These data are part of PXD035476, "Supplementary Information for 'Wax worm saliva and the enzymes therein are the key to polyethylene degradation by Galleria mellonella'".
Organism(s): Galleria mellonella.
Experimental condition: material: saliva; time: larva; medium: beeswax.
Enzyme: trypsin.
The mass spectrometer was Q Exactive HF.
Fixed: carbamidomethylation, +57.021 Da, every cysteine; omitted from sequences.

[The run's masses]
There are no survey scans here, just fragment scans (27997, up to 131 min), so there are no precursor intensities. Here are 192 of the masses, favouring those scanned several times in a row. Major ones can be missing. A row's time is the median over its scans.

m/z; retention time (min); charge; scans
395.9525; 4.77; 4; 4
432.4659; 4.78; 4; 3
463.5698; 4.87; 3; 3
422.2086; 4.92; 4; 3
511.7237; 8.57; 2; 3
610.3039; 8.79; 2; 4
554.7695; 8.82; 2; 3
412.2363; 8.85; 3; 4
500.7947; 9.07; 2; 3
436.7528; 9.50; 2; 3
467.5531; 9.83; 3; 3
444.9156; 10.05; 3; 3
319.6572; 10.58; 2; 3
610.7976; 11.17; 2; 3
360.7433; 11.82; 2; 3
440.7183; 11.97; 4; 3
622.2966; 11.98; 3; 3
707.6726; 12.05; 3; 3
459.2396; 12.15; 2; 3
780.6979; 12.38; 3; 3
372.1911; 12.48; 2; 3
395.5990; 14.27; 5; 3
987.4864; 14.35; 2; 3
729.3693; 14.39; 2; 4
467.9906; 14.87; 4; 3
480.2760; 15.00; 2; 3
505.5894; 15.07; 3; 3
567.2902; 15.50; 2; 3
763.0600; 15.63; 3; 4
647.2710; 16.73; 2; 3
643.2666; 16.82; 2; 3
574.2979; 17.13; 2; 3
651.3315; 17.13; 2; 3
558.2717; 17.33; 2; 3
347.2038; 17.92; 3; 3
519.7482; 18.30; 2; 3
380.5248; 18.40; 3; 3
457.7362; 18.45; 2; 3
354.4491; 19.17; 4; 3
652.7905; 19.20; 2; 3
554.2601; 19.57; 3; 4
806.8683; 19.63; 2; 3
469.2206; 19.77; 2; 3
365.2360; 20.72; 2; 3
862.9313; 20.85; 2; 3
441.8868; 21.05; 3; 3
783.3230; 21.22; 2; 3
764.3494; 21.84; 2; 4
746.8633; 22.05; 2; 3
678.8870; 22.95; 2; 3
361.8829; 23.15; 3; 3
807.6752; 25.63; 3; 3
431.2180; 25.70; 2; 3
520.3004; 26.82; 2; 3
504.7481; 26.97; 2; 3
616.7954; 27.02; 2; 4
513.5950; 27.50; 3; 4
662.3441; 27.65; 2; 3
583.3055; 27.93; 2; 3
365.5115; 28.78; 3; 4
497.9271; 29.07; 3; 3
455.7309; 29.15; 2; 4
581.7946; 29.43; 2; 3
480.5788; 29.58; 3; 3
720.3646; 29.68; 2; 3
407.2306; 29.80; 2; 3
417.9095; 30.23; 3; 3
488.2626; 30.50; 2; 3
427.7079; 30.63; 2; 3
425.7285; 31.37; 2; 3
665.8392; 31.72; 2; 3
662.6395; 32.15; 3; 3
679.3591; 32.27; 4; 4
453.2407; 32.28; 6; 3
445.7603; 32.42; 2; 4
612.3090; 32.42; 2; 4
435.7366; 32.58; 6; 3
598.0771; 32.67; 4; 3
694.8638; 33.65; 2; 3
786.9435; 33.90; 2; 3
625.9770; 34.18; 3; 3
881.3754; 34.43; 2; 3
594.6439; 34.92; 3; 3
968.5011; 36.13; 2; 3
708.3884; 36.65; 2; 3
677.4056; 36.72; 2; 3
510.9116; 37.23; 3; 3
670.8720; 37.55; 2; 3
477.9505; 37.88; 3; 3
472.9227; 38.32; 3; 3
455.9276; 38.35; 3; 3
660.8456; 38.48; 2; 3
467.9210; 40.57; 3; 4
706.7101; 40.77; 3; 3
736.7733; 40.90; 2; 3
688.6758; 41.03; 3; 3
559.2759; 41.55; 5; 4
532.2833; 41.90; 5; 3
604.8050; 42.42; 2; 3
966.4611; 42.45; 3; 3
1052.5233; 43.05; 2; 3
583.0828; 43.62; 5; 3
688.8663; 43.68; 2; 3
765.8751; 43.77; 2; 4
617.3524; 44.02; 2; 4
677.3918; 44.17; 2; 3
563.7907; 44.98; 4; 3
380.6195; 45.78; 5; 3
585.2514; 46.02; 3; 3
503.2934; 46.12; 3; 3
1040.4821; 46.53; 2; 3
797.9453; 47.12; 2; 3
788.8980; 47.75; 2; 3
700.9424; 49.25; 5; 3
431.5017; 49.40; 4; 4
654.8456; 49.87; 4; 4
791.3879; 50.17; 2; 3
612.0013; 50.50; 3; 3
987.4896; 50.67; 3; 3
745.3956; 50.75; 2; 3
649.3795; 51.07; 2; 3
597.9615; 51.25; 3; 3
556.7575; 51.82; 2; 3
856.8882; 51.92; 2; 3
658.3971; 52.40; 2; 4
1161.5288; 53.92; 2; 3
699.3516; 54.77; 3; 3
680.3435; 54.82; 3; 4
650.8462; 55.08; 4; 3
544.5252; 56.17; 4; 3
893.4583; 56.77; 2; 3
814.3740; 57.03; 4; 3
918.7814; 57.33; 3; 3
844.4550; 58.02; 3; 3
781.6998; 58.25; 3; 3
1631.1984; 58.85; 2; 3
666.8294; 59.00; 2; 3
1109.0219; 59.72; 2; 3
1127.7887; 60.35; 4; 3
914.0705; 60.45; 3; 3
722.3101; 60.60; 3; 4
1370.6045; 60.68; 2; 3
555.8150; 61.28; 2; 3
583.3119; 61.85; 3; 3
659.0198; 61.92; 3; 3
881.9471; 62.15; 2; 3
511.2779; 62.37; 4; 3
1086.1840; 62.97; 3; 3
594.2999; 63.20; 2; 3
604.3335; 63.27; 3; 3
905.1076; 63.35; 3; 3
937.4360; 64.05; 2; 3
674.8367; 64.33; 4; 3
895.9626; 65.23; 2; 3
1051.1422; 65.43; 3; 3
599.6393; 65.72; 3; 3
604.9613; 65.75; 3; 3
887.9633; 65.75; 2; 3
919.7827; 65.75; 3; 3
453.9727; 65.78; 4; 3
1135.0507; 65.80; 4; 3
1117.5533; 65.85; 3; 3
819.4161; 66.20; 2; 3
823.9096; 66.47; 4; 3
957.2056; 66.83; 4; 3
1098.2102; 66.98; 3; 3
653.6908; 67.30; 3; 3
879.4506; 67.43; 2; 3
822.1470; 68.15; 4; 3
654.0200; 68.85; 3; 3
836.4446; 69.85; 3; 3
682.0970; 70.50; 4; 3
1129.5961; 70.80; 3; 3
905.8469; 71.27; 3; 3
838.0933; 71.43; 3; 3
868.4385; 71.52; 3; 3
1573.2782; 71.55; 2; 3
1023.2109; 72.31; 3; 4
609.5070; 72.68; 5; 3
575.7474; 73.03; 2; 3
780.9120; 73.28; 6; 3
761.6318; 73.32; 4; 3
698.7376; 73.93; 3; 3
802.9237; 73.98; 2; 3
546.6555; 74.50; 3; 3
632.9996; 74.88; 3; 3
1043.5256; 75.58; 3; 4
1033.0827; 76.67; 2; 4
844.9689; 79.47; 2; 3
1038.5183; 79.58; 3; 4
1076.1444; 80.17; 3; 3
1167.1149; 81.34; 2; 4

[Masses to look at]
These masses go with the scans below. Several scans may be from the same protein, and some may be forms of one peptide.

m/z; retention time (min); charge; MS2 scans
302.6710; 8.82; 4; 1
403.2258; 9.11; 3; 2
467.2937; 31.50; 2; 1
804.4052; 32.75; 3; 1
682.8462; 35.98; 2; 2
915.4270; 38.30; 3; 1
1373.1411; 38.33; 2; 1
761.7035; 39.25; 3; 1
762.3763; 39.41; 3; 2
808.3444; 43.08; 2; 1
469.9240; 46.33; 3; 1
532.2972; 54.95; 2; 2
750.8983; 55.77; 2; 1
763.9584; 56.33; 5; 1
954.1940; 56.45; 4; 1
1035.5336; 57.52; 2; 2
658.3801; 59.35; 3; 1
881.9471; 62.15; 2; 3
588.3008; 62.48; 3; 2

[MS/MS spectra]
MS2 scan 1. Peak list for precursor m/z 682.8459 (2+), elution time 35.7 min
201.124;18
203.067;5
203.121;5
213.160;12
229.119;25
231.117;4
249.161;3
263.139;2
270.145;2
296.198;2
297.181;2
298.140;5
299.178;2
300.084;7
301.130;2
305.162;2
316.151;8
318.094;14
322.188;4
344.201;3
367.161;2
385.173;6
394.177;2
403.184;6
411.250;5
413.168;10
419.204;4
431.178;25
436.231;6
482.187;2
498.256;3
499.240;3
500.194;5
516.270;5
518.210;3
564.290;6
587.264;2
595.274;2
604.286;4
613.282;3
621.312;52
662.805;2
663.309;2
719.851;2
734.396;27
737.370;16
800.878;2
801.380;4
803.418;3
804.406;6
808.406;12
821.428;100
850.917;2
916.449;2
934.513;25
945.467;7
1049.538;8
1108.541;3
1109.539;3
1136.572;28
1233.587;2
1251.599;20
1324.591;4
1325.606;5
Assignments: a2 201.124, int(DS) 203.067, b2 229.119, b3-H2O 298.140, int(DSD-H2O) 300.084, y2-NH3 305.162, b3 316.151, int(DSD) 318.094, y2 322.188, a4 403.184, b4-H2O 413.168, y3-NH3 419.204, b4 431.178, y3 436.231, y9-H2O++ 516.270, y4 564.290, y5-NH3 604.286, b6-H2O 613.282, y5 621.312, y6 734.396, y7-H2O 803.418, y7-NH3 804.406, y7 821.428, y8 934.513, y9 1049.538, y10 1136.572, y11-H2O 1233.587, y11 1251.599
Putative peptide: IDSDISLGQNFR (prob. 99%)
Source protein: Carboxylesterase 5A isoform X1 (LOC113518862, A0A6J1WV80)

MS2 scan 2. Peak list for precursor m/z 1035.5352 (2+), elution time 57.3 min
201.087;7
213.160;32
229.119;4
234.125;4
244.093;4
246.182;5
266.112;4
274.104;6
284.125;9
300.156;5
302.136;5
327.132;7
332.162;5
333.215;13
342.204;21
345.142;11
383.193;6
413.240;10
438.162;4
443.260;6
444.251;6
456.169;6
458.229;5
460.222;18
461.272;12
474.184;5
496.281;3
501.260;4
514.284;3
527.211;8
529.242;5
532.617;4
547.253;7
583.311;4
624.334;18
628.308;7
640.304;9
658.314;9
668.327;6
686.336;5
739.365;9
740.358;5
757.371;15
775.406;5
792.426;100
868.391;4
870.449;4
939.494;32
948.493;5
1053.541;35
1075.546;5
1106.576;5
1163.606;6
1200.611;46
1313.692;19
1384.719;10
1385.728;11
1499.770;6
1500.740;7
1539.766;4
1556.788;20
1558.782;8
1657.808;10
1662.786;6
Assignments: int(EA) 201.087, b2 213.160, int(VE) 229.119, int(GDA) 244.093, y2 246.182, int(TGD) 274.104, int(EAT-H2O) 284.125, int(VEA) 300.156, int(EAT) 302.136, int(PAY) 332.162, y3 333.215, b3 342.204, int(ATGD) 345.142, b4 413.240, y4-H2O 443.260, y4-NH3 444.251, int(PAYQ) 460.222, y4 461.272, b5-H2O 496.281, b5 514.284, int(PAYQS) 547.253, y5 624.334, b7-H2O 668.327, b7 686.336, b8-H2O 739.365, b8 757.371, y7-NH3 775.406, y7 792.426, b9 870.449, y8 939.494, y9 1053.541, y10 1200.611, y11 1313.692, y12 1384.719, y12 isotope 1385.728, y13 1499.770, y14-NH3 1539.766, y14 1556.788, y15 1657.808
Putative peptide: IVEATGDALFNFPAYQSVK (prob. 99%)
Source protein: Carboxylesterase 5A isoform X1 (LOC113518862, A0A6J1WV80)

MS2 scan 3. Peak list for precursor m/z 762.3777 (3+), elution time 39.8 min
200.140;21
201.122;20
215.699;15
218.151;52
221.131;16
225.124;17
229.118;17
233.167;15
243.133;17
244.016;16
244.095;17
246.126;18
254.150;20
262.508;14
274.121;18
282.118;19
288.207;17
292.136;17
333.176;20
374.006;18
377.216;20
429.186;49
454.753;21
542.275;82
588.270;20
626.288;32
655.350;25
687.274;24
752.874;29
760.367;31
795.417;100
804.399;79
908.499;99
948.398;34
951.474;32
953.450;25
Assignments: y2-H2O 200.140, y2-NH3 201.122, y2 218.151, int(EN) 244.095, int(PGV) 254.150, b3 282.118, y3 333.176, b4 429.186, b9++ 454.753, b5 542.275, b8 795.417, b9 908.499, y8 948.398
Putative peptide: GSHFLPGVILAENNEENEDAK with an M+2 precursor (prob. 85%)
Source protein: Carboxylesterase 5A isoform X1 (LOC113518862, A0A6J1WV80)

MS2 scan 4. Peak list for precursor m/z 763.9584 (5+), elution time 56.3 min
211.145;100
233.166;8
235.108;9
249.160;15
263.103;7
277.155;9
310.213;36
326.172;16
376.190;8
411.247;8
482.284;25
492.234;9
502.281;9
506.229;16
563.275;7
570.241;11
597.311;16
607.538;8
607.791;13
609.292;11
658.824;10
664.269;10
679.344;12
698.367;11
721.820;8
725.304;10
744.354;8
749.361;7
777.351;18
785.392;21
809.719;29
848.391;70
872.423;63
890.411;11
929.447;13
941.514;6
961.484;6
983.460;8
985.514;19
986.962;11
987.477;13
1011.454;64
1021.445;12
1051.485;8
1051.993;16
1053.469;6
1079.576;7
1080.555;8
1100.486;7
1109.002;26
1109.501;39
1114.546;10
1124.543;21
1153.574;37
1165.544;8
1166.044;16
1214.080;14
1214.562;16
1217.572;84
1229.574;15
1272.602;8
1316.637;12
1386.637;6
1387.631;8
Assignments: int(PL) 211.145, int(AY) 235.108, int(YL-CO) 249.160, int(FD) 263.103, int(YL) 277.155, int(DPL) 326.172, int(LFD) 376.190, y3 411.247, y4 482.284, b10++ 506.229, int(PLDED) 570.241, y5 597.311, b7 664.269, y12++ 679.344, y6 698.367, a8 749.361, b8 777.351, y7 785.392, y22+++ 809.719, b9 848.391, y8 872.423, y17++ 929.447, a10 983.460, y9 985.514, y18++ 986.962, b10 1011.454, y19++ 1051.485, y19++ isotope 1051.993, y20-NH3++ 1100.486, y20++ 1109.002, y20++ isotope 1109.501, y10 1114.546, b11 1124.543, y21++ 1165.544, y21++ isotope 1166.044, y22++ 1214.080, y11 1229.574, b13 1386.637, b13 isotope 1387.631
Putative peptide: GPAHGDELAYLFDPLDEDGNSIEKDEISSTDAHVR with an M+3 precursor (prob. 98%)
Source protein: Carboxylesterase 5A isoform X1 (LOC113518862, A0A6J1WV80)

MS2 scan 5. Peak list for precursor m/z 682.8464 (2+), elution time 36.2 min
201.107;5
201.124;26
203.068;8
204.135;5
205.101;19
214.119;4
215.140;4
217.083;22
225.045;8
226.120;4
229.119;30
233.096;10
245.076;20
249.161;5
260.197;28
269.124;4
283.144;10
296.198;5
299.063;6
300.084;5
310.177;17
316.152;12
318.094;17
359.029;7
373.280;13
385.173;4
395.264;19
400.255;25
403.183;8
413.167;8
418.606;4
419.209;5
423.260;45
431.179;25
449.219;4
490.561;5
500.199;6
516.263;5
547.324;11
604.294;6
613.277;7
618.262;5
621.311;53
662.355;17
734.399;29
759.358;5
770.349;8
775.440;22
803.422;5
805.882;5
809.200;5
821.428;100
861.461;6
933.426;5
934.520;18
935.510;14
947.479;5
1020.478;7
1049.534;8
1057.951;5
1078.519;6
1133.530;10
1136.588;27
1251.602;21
The same precursor as scan 1. The peaks in common include that scan's b4, y5, y6, y7, y8, y9, y10 and y11.
Assignments: a2 201.124, int(DS) 203.068, b2 229.119, int(DSD-H2O) 300.084, b3 316.152, int(DSD) 318.094, a4 403.183, b4-H2O 413.167, y3-NH3 419.209, b4 431.179, y9-H2O++ 516.263, y5-NH3 604.294, b6-H2O 613.277, y5 621.311, y6 734.399, y7-H2O 803.422, y7 821.428, y8 934.520, y9 1049.534, y10 1136.588, y11 1251.602
Putative peptide: IDSDISLGQNFR (prob. 99%)
Source protein: Carboxylesterase 5A isoform X1 (LOC113518862, A0A6J1WV80)

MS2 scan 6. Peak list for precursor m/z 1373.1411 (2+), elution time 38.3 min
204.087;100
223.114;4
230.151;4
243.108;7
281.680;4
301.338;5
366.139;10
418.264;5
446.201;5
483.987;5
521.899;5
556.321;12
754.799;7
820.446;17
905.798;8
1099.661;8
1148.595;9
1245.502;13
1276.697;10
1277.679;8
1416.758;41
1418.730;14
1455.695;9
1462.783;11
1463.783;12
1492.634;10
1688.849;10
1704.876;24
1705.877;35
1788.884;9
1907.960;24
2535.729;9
Assignments: HexNAc 204.087, y2-H2O 230.151, b2 243.108, HexHexNAc 366.139, y4 418.264, y8 820.446, y11 1148.595, y12 1276.697, y14 1462.783, y14 isotope 1463.783, Y0 1704.876, Y0 isotope 1705.877, Y1 1907.960
Putative peptide: NQSVQNTISSIDGLTK, glycosylated (about 1038 Da of glycan, composition uncertain), taking the precursor as the M+2 isotope peak (prob. 90%)
Source protein: Carboxylesterase 5A isoform X1 (LOC113518862, A0A6J1WV80)

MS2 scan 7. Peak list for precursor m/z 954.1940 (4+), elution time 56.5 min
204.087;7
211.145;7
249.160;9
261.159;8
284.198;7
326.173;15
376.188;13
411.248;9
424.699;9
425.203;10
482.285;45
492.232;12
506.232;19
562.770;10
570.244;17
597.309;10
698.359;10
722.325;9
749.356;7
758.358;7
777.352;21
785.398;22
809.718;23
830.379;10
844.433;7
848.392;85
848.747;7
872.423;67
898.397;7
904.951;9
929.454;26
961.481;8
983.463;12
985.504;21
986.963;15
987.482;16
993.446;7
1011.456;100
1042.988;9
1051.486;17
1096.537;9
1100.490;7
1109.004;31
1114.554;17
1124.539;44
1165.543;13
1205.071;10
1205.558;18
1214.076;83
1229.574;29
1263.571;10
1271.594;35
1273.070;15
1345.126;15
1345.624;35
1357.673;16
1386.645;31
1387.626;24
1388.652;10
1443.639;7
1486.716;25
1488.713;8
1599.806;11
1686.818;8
Assignments: int(PL) 211.145, int(LF) 261.159, int(DPL) 326.173, int(LFD) 376.188, y3 411.248, b9++ 424.699, b9++ isotope 425.203, y4 482.285, b10++ 506.232, b11++ 562.770, int(PLDED) 570.244, y5 597.309, y6 698.359, a8 749.356, b8 777.352, y7 785.398, y22+++ 809.718, b9-H2O 830.379, b9 848.392, y8 872.423, y17++ 929.454, a10 983.463, y9 985.504, y18++ 986.963, b10-H2O 993.446, b10 1011.456, y19-NH3++ 1042.988, y19++ 1051.486, y10-H2O 1096.537, y20-NH3++ 1100.490, y20++ 1109.004, y10 1114.554, b11 1124.539, y21++ 1165.543, y22-H2O++ 1205.071, y22-NH3++ 1205.558, y22++ 1214.076, y11 1229.574, b12 1271.594, y24++ 1345.126, y24++ isotope 1345.624, y12 1357.673, b13 1386.645, y13 1486.716, y14 1599.806, y15 1686.818
Putative peptide: GPAHGDELAYLFDPLDEDGNSIEKDEISSTDAHVR with an M+1 precursor (prob. 99%)
Source protein: Carboxylesterase 5A isoform X1 (LOC113518862, A0A6J1WV80)

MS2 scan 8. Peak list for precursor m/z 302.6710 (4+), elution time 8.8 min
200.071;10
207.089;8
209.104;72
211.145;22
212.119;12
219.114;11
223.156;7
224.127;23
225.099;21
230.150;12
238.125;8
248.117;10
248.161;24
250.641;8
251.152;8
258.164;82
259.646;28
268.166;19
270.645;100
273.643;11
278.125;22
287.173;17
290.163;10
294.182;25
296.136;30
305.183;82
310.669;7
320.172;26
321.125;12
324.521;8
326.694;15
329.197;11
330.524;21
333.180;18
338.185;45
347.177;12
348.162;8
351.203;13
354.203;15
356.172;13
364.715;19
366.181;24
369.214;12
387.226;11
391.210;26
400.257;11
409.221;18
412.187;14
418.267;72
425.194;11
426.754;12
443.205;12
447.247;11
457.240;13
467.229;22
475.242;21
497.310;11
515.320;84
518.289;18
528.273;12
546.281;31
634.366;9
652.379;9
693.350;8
Assignments: b2 219.114, y2-H2O 230.150, y2 248.161, y5++ 258.164, int(PLG) 268.166, int(AHS-H2O) 278.125, y3-H2O 287.173, int(AHS) 296.136, y3 305.183, int(HSL-H2O) 320.172, y6++ 326.694, y9+++ 330.524, int(HSL) 338.185, b6++ 347.177, y10+++ 354.203, b3 356.172, int(PLGT) 369.214, y4-H2O 400.257, int(AHSL) 409.221, y4 418.267, b4-H2O 425.194, y8++ 426.754, b4 443.205, int(HSLH) 475.242, y5-H2O 497.310, y5 515.320, y6-H2O 634.366, y6 652.379, b6 693.350
Putative peptide: FAHSLHPLGTK (prob. 99%)
Source protein: Carboxylesterase 5A isoform X1 (LOC113518862, A0A6J1WV80)

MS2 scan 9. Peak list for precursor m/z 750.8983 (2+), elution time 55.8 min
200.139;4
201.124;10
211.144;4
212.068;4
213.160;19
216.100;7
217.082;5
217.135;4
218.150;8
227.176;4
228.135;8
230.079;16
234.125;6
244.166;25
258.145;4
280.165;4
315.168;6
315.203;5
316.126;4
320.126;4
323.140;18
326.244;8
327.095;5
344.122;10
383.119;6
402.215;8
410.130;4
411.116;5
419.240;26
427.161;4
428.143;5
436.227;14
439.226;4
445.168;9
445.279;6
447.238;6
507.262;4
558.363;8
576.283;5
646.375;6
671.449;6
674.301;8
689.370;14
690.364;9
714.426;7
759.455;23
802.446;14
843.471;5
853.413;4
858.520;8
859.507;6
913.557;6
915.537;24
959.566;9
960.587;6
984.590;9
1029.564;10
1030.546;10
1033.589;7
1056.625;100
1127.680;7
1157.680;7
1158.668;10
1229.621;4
Assignments: b2-H2O 212.068, b2 230.079, a3 316.126, b3-NH3 327.095, b3 344.122, y3-NH3 402.215, y3 419.240, b4-H2O 427.161, b4-NH3 428.143, b4 445.168, y5 646.375, y6 759.455, y7 858.520, y8 959.566, y9 1056.625, y10 1157.680
Putative peptide: NN[Deamidated]NTPTVLNIPFR (prob. 75%) or N[Deamidated]NNTPTVLNIPFR (prob. 25%)
Positional isomers that this scan does not fully resolve.
Source protein: Carboxylesterase 5A isoform X1 (LOC113518862, A0A6J1WV80)

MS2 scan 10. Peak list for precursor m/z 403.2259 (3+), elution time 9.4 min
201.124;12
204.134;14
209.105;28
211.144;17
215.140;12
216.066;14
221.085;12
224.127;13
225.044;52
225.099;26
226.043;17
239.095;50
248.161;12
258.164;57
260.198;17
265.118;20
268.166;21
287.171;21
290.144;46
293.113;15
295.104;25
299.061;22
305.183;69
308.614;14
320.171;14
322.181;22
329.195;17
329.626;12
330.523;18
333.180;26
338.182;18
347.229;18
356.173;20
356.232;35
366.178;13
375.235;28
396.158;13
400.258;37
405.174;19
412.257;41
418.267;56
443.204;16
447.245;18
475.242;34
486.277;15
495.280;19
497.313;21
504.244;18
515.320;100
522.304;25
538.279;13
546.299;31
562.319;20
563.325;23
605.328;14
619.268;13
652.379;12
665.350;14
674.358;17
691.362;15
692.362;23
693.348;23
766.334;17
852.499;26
Same neutral mass as scan 8, at another charge. Shared peaks include scan 8's b6, y2, y3, y4, y5, y5++, y6 and y9+++.
Assignments: y4-NH3++ 201.124, y2 248.161, y5++ 258.164, int(PLG) 268.166, y3-H2O 287.171, y3 305.183, int(HSL-H2O) 320.171, y9+++ 330.523, int(HSL) 338.182, b3 356.173, y4-H2O 400.258, y4 418.267, b4 443.204, int(HSLH) 475.242, y9-H2O++ 486.277, y9++ 495.280, y5-H2O 497.313, y5 515.320, b5-H2O 538.279, y6 652.379, a6 665.350, b6 693.348, y8 852.499
Putative peptide: FAHSLHPLGTK (prob. 99%)
Source protein: Carboxylesterase 5A isoform X1 (LOC113518862, A0A6J1WV80)

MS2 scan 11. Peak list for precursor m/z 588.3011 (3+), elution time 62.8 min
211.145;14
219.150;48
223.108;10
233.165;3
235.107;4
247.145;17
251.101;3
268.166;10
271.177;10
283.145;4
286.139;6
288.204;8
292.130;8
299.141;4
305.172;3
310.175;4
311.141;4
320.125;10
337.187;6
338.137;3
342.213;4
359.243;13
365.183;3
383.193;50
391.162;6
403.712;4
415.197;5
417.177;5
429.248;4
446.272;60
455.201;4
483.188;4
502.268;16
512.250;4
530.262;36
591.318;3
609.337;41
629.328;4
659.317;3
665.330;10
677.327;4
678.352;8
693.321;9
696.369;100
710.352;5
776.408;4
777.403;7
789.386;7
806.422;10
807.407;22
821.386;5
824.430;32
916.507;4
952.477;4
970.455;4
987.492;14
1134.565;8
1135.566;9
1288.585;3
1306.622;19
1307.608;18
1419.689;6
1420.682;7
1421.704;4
Assignments: int(PL) 211.145, a2 219.150, int(SY-CO) 223.108, b2 247.145, int(SY) 251.101, int(PLG) 268.166, y2-NH3 271.177, int(FY-CO) 283.145, int(LGD) 286.139, y2 288.204, int(YQ) 292.130, y5++ 305.172, int(FY) 311.141, int(GDF) 320.125, int(SYS) 338.137, y3-NH3 342.213, y3 359.243, int(PLGD) 383.193, y7-H2O++ 403.712, y4-NH3 429.248, y4 446.272, int(GDFY) 483.188, int(PLGDF) 530.262, y5-H2O 591.318, y5 609.337, b6 629.328, y6-H2O 678.352, y6 696.369, y12++ 710.352, b7 776.408, y7-H2O 806.422, y7-NH3 807.407, y7 824.430, y8-NH3 970.455, y8 987.492, y9 1134.565, y9 isotope 1135.566, y11-H2O 1288.585, y11 1306.622, y12 1419.689, y12 isotope 1420.682
Putative peptide: VFPLGDFYQSYSAIR (prob. 99%)
Source protein: Carboxylesterase 5A isoform X1 (LOC113518862, A0A6J1WV80)

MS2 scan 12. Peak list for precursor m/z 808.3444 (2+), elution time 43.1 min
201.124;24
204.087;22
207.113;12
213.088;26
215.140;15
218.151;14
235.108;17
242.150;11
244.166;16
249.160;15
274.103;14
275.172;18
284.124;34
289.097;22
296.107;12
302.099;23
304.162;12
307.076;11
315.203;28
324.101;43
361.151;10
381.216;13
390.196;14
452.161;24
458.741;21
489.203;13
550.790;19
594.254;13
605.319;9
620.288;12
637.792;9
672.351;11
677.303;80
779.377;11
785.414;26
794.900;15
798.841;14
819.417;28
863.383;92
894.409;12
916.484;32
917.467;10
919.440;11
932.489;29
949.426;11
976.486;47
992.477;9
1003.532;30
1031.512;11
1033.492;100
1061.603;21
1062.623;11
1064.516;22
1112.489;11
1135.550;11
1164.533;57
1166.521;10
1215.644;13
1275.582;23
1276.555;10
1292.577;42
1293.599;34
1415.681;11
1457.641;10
Assignments: a2 296.107, y2 304.162, b2 324.101, b3 452.161, y5 620.288, y11-H2O++ 637.792, y6 677.303, y7 863.383, y9 1033.492, y10 1164.533, y11-NH3 1275.582, y11 1292.577
Putative peptide: YCQMGLWGNMAER (prob. 99%)
Source protein: Carboxylesterase 5A isoform X1 (LOC113518862, A0A6J1WV80)

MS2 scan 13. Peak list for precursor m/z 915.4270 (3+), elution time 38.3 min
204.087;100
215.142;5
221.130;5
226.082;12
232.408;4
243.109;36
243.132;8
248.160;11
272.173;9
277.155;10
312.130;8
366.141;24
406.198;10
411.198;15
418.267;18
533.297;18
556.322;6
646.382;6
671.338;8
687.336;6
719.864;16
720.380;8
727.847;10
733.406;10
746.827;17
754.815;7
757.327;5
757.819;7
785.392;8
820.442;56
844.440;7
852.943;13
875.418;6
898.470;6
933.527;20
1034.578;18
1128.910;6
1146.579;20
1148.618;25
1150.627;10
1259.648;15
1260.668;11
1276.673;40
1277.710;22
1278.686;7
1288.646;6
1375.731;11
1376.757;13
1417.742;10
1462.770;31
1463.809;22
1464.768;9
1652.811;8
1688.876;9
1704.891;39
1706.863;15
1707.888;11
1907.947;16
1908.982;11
Assignments: HexNAc 204.087, int(TI) 215.142, b2-NH3 226.082, b2 243.109, y2 248.160, b3-H2O 312.130, HexHexNAc 366.141, b4-H2O 411.198, y4 418.267, y5 533.297, y6 646.382, y7 733.406, y8 820.442, Y0++ 852.943, y9 933.527, y10 1034.578, y11 1148.618, y12-NH3 1259.648, y12 1276.673, y13 1375.731, y14 1462.770, Y0 1704.891, Y1 1907.947
Putative peptide: NQSVQNTISSIDGLTK carrying about 1038 Da of N-glycan of unsettled composition, taking the precursor as the M+1 isotope peak (prob. 90%)
Source protein: Carboxylesterase 5A isoform X1 (LOC113518862, A0A6J1WV80)

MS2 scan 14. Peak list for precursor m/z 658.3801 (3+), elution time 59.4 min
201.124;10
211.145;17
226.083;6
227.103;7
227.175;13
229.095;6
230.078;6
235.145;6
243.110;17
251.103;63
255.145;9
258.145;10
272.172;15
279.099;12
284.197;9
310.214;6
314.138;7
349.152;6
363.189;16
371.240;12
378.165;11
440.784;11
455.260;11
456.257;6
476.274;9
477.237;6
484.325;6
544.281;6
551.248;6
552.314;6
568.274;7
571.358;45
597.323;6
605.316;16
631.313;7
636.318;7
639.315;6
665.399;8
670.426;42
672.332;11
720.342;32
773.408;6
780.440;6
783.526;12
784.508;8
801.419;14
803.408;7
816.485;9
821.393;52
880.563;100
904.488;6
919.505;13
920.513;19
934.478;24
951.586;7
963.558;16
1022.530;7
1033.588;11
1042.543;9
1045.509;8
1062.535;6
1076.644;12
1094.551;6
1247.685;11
Assignments: b2 227.175, y2-NH3 255.145, y2 272.172, int(PLV) 310.214, y3 371.240, y8++ 440.784, b4 455.260, y4 484.325, b5 552.314, int(PIDNQ) 568.274, y5 571.358, b6 665.399, y6 670.426, y8 880.563, b9 1022.530
Putative peptide: LLNNPIDNQAPLVSLVPR (prob. 99%)
Source protein: Carboxylesterase 5A isoform X1 (LOC113518862, A0A6J1WV80)

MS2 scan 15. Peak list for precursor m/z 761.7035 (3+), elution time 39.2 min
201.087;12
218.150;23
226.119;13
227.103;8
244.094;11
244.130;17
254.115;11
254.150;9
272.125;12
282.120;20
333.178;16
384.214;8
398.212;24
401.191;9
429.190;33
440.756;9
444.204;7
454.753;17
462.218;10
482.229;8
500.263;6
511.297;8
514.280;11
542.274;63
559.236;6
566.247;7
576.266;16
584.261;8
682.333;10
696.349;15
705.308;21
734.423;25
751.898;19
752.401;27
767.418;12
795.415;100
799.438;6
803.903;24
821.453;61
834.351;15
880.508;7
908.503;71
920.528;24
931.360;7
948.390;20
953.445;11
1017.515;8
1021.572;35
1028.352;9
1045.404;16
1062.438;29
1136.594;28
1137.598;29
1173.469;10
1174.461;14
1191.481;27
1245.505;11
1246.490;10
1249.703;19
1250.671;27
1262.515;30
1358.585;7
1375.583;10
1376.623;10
Assignments: int(AE) 201.087, y2 218.150, int(EN) 244.094, int(PGV) 254.150, b3 282.120, y3 333.178, b8++ 398.212, a4 401.191, b4 429.190, y4-H2O 444.204, b9++ 454.753, y4 462.218, b10++ 511.297, a5 514.280, b5 542.274, y5-NH3 559.236, y5 576.266, b7 696.349, y6 705.308, a8 767.418, b8 795.415, y7 834.351, a9 880.508, b9 908.503, y8-NH3 931.360, y8 948.390, y9-NH3 1045.404, y9 1062.438, y10-H2O 1173.469, y10-NH3 1174.461, y10 1191.481, y11-NH3 1245.505, y11 1262.515, y12-NH3 1358.585, y12 1375.583
Putative peptide: GSHFLPGVILAENNEENEDAK (prob. 99%)
Source protein: Carboxylesterase 5A isoform X1 (LOC113518862, A0A6J1WV80)

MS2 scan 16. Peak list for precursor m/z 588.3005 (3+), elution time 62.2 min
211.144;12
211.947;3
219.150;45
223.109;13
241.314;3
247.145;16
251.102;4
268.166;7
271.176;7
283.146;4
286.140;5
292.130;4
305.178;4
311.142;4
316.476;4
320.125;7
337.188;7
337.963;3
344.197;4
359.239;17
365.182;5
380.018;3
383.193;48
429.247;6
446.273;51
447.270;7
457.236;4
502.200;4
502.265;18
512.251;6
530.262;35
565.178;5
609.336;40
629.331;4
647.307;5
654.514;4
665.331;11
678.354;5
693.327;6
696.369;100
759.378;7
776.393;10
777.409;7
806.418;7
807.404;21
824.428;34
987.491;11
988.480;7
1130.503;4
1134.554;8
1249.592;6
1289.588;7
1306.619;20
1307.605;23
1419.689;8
Same precursor as scan 11. The peaks in common include scan 11's y4, y5, y6, y7, y8, y9, y11 and y12.
Assignments: int(PL) 211.144, a2 219.150, int(SY-CO) 223.109, b2 247.145, int(SY) 251.102, int(PLG) 268.166, y2-NH3 271.176, int(FY-CO) 283.146, int(LGD) 286.140, int(YQ) 292.130, int(FY) 311.142, int(GDF) 320.125, b3 344.197, y3 359.239, int(PLGD) 383.193, y4-NH3 429.247, y4 446.273, int(PLGDF) 530.262, y5 609.336, b6 629.331, y6-H2O 678.354, int(PLGDFY) 693.327, y6 696.369, b7 776.393, y7-H2O 806.418, y7-NH3 807.404, y7 824.428, y8 987.491, y9 1134.554, y10 1249.592, y11-NH3 1289.588, y11 1306.619, y12 1419.689
Putative peptide: VFPLGDFYQSYSAIR (prob. 99%)
Source protein: Carboxylesterase 5A isoform X1 (LOC113518862, A0A6J1WV80)

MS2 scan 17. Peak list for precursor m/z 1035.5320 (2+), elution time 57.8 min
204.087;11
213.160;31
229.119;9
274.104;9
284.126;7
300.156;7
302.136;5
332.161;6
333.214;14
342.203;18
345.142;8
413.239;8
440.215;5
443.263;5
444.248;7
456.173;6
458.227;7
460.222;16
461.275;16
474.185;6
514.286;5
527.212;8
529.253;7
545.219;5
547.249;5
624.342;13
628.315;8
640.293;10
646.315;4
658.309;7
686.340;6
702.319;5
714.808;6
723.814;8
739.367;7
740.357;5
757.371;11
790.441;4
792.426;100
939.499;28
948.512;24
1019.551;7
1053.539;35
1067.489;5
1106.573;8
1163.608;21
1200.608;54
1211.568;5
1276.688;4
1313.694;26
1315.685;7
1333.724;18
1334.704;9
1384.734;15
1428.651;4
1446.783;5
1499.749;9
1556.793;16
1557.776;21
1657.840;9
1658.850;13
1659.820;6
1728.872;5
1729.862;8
Same precursor as scan 2. Recurring here: that scan's y8, y9, y10, y11, y12, y13, y14 and y15.
Assignments: b2 213.160, int(VE) 229.119, int(TGD) 274.104, int(EAT-H2O) 284.126, int(VEA) 300.156, int(EAT) 302.136, int(PAY) 332.161, y3 333.214, b3 342.203, int(ATGD) 345.142, b4 413.239, y4-H2O 443.263, y4-NH3 444.248, int(PAYQ) 460.222, y4 461.275, b5 514.286, int(PAYQS) 547.249, y5 624.342, b7 686.340, b8-H2O 739.367, b8 757.371, y7 792.426, y8 939.499, y9 1053.539, y10 1200.608, y11 1313.694, y12 1384.734, y13 1499.749, y14 1556.793, y15 1657.840, y15 isotope 1658.850, y16 1728.872, y16 isotope 1729.862
Putative peptide: IVEATGDALFNFPAYQSVK (prob. 99%)
Source protein: Carboxylesterase 5A isoform X1 (LOC113518862, A0A6J1WV80)

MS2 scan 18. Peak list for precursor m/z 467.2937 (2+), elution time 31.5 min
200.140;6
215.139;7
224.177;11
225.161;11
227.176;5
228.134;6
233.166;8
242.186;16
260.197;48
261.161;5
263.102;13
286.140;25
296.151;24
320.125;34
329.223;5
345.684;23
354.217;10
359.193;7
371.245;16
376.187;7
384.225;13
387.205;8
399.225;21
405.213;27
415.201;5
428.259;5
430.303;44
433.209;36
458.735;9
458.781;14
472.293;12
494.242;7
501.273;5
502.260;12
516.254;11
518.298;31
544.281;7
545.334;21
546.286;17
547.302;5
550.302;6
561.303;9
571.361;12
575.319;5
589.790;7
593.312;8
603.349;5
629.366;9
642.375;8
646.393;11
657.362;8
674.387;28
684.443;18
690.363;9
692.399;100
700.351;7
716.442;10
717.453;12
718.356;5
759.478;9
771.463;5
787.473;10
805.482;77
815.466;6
Assignments: b2-H2O 224.177, b2-NH3 225.161, int(LL) 227.176, int(LF-CO) 233.166, b2 242.186, y2 260.197, int(LF) 261.161, int(FD) 263.102, int(DGL) 286.140, int(FDG) 320.125, b3-H2O 371.245, int(LFD) 376.187, int(DGLL) 399.225, y4 430.303, int(LFDG) 433.209, p-NH3++ 458.781, b5-NH3 544.281, y5 545.334, b5 561.303, a6 646.393, b6-NH3 657.362, b6 674.387, y6 692.399, a7 759.478, b7 787.473, y7 805.482
Putative peptide: KLFDGLLK (prob. 99%)
Source protein: Carboxylesterase 5A isoform X1 (LOC113518862, A0A6J1WV80)

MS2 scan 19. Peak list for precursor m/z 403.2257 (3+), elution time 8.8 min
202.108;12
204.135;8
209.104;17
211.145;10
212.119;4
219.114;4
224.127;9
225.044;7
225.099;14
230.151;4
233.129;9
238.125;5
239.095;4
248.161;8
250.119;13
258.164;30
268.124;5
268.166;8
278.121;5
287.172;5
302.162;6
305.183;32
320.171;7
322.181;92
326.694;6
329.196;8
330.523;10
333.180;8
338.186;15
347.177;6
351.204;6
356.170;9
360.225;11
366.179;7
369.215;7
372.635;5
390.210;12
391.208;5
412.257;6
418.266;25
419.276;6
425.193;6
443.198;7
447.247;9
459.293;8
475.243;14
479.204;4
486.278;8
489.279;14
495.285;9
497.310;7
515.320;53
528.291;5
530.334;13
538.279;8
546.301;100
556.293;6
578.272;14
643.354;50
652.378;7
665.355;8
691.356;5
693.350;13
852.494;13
Same neutral mass as scan 8, in a different charge state and at about the same time. The peaks in common include scan 8's y2, y3, y4, y5, y5++, y6, y6++ and y9+++.
Assignments: b2 219.114, y2-H2O 230.151, y2 248.161, y5++ 258.164, int(PLG) 268.166, y3-H2O 287.172, y3 305.183, int(HSL-H2O) 320.171, y6++ 326.694, y9+++ 330.523, int(HSL) 338.186, b6++ 347.177, b3 356.170, int(PLGT) 369.215, y4 418.266, b4-H2O 425.193, int(HSLH) 475.243, y9-H2O++ 486.278, y9++ 495.285, y5-H2O 497.310, y5 515.320, a5 528.291, b5-H2O 538.279, b5 556.293, y6 652.378, a6 665.355, b6 693.350, y8 852.494
Putative peptide: FAHSLHPLGTK (prob. 99%)
Source protein: Carboxylesterase 5A isoform X1 (LOC113518862, A0A6J1WV80)

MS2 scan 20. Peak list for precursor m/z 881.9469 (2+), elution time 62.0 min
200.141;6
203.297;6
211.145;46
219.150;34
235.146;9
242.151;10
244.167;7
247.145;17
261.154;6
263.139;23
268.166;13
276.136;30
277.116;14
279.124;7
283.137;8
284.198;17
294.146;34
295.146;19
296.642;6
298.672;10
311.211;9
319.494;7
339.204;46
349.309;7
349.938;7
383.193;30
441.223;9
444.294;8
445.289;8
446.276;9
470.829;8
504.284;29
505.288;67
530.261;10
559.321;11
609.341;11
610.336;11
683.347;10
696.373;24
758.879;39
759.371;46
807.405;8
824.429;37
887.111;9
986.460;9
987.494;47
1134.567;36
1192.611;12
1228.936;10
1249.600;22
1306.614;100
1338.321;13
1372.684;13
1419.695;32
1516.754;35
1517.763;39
The same neutral mass as scan 16, at another charge and at about the same time. Recurring here: that scan's y5, y6, y7, y8, y9, y10, y11 and y12.
Assignments: a2 219.150, b2 247.145, int(PLG) 268.166, int(PLGD) 383.193, y4 446.276, int(PLGDF) 530.261, y5 609.341, y6 696.373, y13++ 758.879, y7-NH3 807.405, y7 824.429, y8 987.494, y9 1134.567, y10 1249.600, y11 1306.614, y12 1419.695, y13 1516.754, y13 isotope 1517.763
Putative peptide: VFPLGDFYQSYSAIR (prob. 99%)
Source protein: Carboxylesterase 5A isoform X1 (LOC113518862, A0A6J1WV80)

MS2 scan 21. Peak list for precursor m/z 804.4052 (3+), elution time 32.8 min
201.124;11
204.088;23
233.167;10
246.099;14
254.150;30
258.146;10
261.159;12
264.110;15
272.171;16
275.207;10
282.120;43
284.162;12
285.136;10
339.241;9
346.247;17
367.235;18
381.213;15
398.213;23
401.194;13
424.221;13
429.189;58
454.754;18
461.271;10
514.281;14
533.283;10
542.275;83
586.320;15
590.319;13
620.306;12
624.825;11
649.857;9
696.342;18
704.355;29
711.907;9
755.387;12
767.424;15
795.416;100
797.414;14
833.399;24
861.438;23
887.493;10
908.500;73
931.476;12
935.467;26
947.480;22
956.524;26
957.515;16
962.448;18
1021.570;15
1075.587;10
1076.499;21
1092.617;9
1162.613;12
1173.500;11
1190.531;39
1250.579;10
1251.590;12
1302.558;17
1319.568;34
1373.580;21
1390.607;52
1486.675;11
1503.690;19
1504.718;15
Against scan 15, this peptide measures about 128.11 Da heavier. Shared peaks include scan 15's b3, b4, b5, b7, b8, b8++, b9 and b9++. Moved by the same mass: that scan's y2 to 346.247 (y3 here), y3 to 461.271 (y4 here), y4 to 590.319 (y5 here), y5 to 704.355 (y6 here), y6 to 833.399 (y7 here).
Assignments: int(FL-CO) 233.167, int(PGV) 254.150, int(FL) 261.159, b3-H2O 264.110, y2 275.207, b3 282.120, int(HF) 285.136, y3 346.247, int(LPGV) 367.235, b8++ 398.213, a4 401.194, b4 429.189, b9++ 454.754, y4 461.271, a5 514.281, b5 542.275, y5 590.319, b7 696.342, y6 704.355, a8 767.424, b8 795.416, y7 833.399, b9 908.500, y17++ 935.467, y8 962.448, b10 1021.570, y9 1076.499, b11 1092.617, y10-NH3 1173.500, y10 1190.531, y11-NH3 1302.558, y11 1319.568, y12-NH3 1373.580, y12 1390.607, y13-NH3 1486.675, y13 1503.690
Putative peptide: GSHFLPGVILAENNEENEDAKK (prob. 99%)
Source protein: Carboxylesterase 5A isoform X1 (LOC113518862, A0A6J1WV80)

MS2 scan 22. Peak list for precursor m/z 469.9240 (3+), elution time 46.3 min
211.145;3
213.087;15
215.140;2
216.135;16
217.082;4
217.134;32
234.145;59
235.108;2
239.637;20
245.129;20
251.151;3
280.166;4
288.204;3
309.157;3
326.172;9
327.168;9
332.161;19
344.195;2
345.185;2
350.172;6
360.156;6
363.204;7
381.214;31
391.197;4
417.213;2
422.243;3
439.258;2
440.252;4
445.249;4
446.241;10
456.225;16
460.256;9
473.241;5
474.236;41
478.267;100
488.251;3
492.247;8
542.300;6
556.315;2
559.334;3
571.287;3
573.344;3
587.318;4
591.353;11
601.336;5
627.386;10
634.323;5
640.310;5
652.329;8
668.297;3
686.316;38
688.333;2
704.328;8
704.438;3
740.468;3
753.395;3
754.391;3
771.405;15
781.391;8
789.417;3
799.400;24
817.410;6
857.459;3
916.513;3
Assignments: int(LP) 211.145, int(PD) 213.087, y2-H2O 216.135, b2 217.082, int(FP-CO) 217.134, y2 234.145, int(FS) 235.108, y4++ 239.637, int(FP) 245.129, int(PDL) 326.172, b3-H2O 327.168, int(PFS) 332.161, int(FPD) 360.156, y3-H2O 363.204, y3 381.214, int(PDLL) 439.258, int(LPFS) 445.249, y4-H2O 460.256, int(FPDL) 473.241, b4-H2O 474.236, y4 478.267, int(KFPD) 488.251, b4 492.247, b5-H2O 571.287, y5-H2O 573.344, y5 591.353, b6-H2O 686.316, b6 704.328, y6 704.438, a7 789.417, b7-H2O 799.400, b7 817.410, y8 916.513
Putative peptide: ESKFPDLLPFSK (prob. 99%)
Source protein: Carboxylesterase 5A isoform X1 (LOC113518862, A0A6J1WV80)

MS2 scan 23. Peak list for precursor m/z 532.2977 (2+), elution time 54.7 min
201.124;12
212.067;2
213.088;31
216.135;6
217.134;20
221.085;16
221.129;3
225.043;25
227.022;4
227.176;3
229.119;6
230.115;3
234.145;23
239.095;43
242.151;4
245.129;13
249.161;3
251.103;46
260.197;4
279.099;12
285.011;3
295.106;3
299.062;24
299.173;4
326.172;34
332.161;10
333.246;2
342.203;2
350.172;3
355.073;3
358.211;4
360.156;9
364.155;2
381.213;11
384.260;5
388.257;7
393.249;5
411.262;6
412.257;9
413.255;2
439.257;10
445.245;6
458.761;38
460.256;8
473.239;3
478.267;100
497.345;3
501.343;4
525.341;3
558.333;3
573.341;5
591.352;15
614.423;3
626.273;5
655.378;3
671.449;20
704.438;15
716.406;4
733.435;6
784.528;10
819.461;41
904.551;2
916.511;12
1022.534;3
Relative to scan 22, this peptide measures about 344.17 Da lighter. The peaks in common include scan 22's y2, y3, y4, y5, y6 and y8. Moved by the same mass: scan 22's b6 to 360.156 (b3 here), b7 to 473.239 (b4 here).
Assignments: int(DL-CO) 201.124, int(PD) 213.088, y2-H2O 216.135, a2 217.134, int(LL) 227.176, int(DL) 229.119, y2 234.145, b2 245.129, int(PDL) 326.172, a3 332.161, int(DLL) 342.203, int(LPF) 358.211, b3 360.156, y3 381.213, int(PDLL) 439.257, a4 445.245, y8++ 458.761, y4-H2O 460.256, b4 473.239, y4 478.267, y5-H2O 573.341, y5 591.352, y6 704.438, y7 819.461, y8 916.511
Putative peptide: FPDLLPFSK (prob. 99%)
Source protein: Carboxylesterase 5A isoform X1 (LOC113518862, A0A6J1WV80)

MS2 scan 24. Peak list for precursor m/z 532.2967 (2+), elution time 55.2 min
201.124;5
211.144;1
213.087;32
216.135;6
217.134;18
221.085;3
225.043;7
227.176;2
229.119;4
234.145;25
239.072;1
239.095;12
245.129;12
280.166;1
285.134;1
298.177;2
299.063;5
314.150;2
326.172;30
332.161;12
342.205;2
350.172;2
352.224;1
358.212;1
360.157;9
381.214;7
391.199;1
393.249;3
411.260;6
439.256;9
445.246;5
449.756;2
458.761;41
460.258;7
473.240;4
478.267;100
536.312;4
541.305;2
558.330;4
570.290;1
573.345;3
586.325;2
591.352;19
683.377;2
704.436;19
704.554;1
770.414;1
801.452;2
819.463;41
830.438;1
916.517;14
Same precursor as scan 23. The peaks in common include scan 23's y2, y3, y4, y5, y6, y7, y8 and y8++.
Assignments: int(DL-CO) 201.124, int(LP) 211.144, int(PD) 213.087, y2-H2O 216.135, a2 217.134, int(LL) 227.176, int(DL) 229.119, y2 234.145, b2 245.129, int(PDL) 326.172, a3 332.161, int(DLL) 342.205, int(LPF) 358.212, b3 360.157, y3 381.214, int(PDLL) 439.256, a4 445.246, y8-H2O++ 449.756, y8++ 458.761, y4-H2O 460.258, b4 473.240, y4 478.267, int(PDLLP) 536.312, a5 558.330, y5-H2O 573.345, b5 586.325, y5 591.352, b6 683.377, y6 704.436, y7-H2O 801.452, y7 819.463, y8 916.517
Putative peptide: FPDLLPFSK (prob. 99%)
Source protein: Carboxylesterase 5A isoform X1 (LOC113518862, A0A6J1WV80)

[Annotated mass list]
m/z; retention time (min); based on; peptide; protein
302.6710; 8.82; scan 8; FAHSLHPLGTK; Carboxylesterase 5A isoform X1 (A0A6J1WV80)
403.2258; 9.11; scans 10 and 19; FAHSLHPLGTK; Carboxylesterase 5A isoform X1 (A0A6J1WV80)
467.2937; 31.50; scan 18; KLFDGLLK; Carboxylesterase 5A isoform X1 (A0A6J1WV80)
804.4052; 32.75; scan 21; GSHFLPGVILAENNEENEDAKK; Carboxylesterase 5A isoform X1 (A0A6J1WV80)
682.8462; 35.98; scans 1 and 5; IDSDISLGQNFR; Carboxylesterase 5A isoform X1 (A0A6J1WV80)
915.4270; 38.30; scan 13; NQSVQNTISSIDGLTK with an N-glycan of about 1038 Da, composition not settled, taking the precursor as the M+1 isotope peak; Carboxylesterase 5A isoform X1 (A0A6J1WV80)
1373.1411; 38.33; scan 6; NQSVQNTISSIDGLTK with an N-glycan of about 1038 Da, composition not settled, taking the precursor as the M+2 isotope peak; Carboxylesterase 5A isoform X1 (A0A6J1WV80)
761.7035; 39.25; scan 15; GSHFLPGVILAENNEENEDAK; Carboxylesterase 5A isoform X1 (A0A6J1WV80)
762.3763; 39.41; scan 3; GSHFLPGVILAENNEENEDAK with an M+2 precursor; Carboxylesterase 5A isoform X1 (A0A6J1WV80)
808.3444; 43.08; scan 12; YCQMGLWGNMAER; Carboxylesterase 5A isoform X1 (A0A6J1WV80)
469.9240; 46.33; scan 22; ESKFPDLLPFSK; Carboxylesterase 5A isoform X1 (A0A6J1WV80)
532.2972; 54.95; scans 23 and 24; FPDLLPFSK; Carboxylesterase 5A isoform X1 (A0A6J1WV80)
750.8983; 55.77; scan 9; NN[Deamidated]NTPTVLNIPFR (site uncertain); Carboxylesterase 5A isoform X1 (A0A6J1WV80)
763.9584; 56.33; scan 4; GPAHGDELAYLFDPLDEDGNSIEKDEISSTDAHVR with an M+3 precursor; Carboxylesterase 5A isoform X1 (A0A6J1WV80)
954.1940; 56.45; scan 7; GPAHGDELAYLFDPLDEDGNSIEKDEISSTDAHVR with an M+1 precursor; Carboxylesterase 5A isoform X1 (A0A6J1WV80)
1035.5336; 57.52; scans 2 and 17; IVEATGDALFNFPAYQSVK; Carboxylesterase 5A isoform X1 (A0A6J1WV80)
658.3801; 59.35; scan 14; LLNNPIDNQAPLVSLVPR; Carboxylesterase 5A isoform X1 (A0A6J1WV80)
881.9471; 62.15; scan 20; VFPLGDFYQSYSAIR; Carboxylesterase 5A isoform X1 (A0A6J1WV80)
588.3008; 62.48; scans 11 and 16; VFPLGDFYQSYSAIR; Carboxylesterase 5A isoform X1 (A0A6J1WV80)

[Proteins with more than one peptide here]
- Scans 1, 2, 3, 4, 5, 6, 7, 8, 9, 10, 11, 12, 13, 14, 15, 16, 17, 18, 19, 20, 21, 22, 23 and 24: 14 peptides of Carboxylesterase 5A isoform X1 (LOC113518862, A0A6J1WV80). These scans cover residues 411-460, 482-503, 508-542, 552-562, 564-575, 583-607, 615-622, 640-657 and 664-676 of its 679 residues.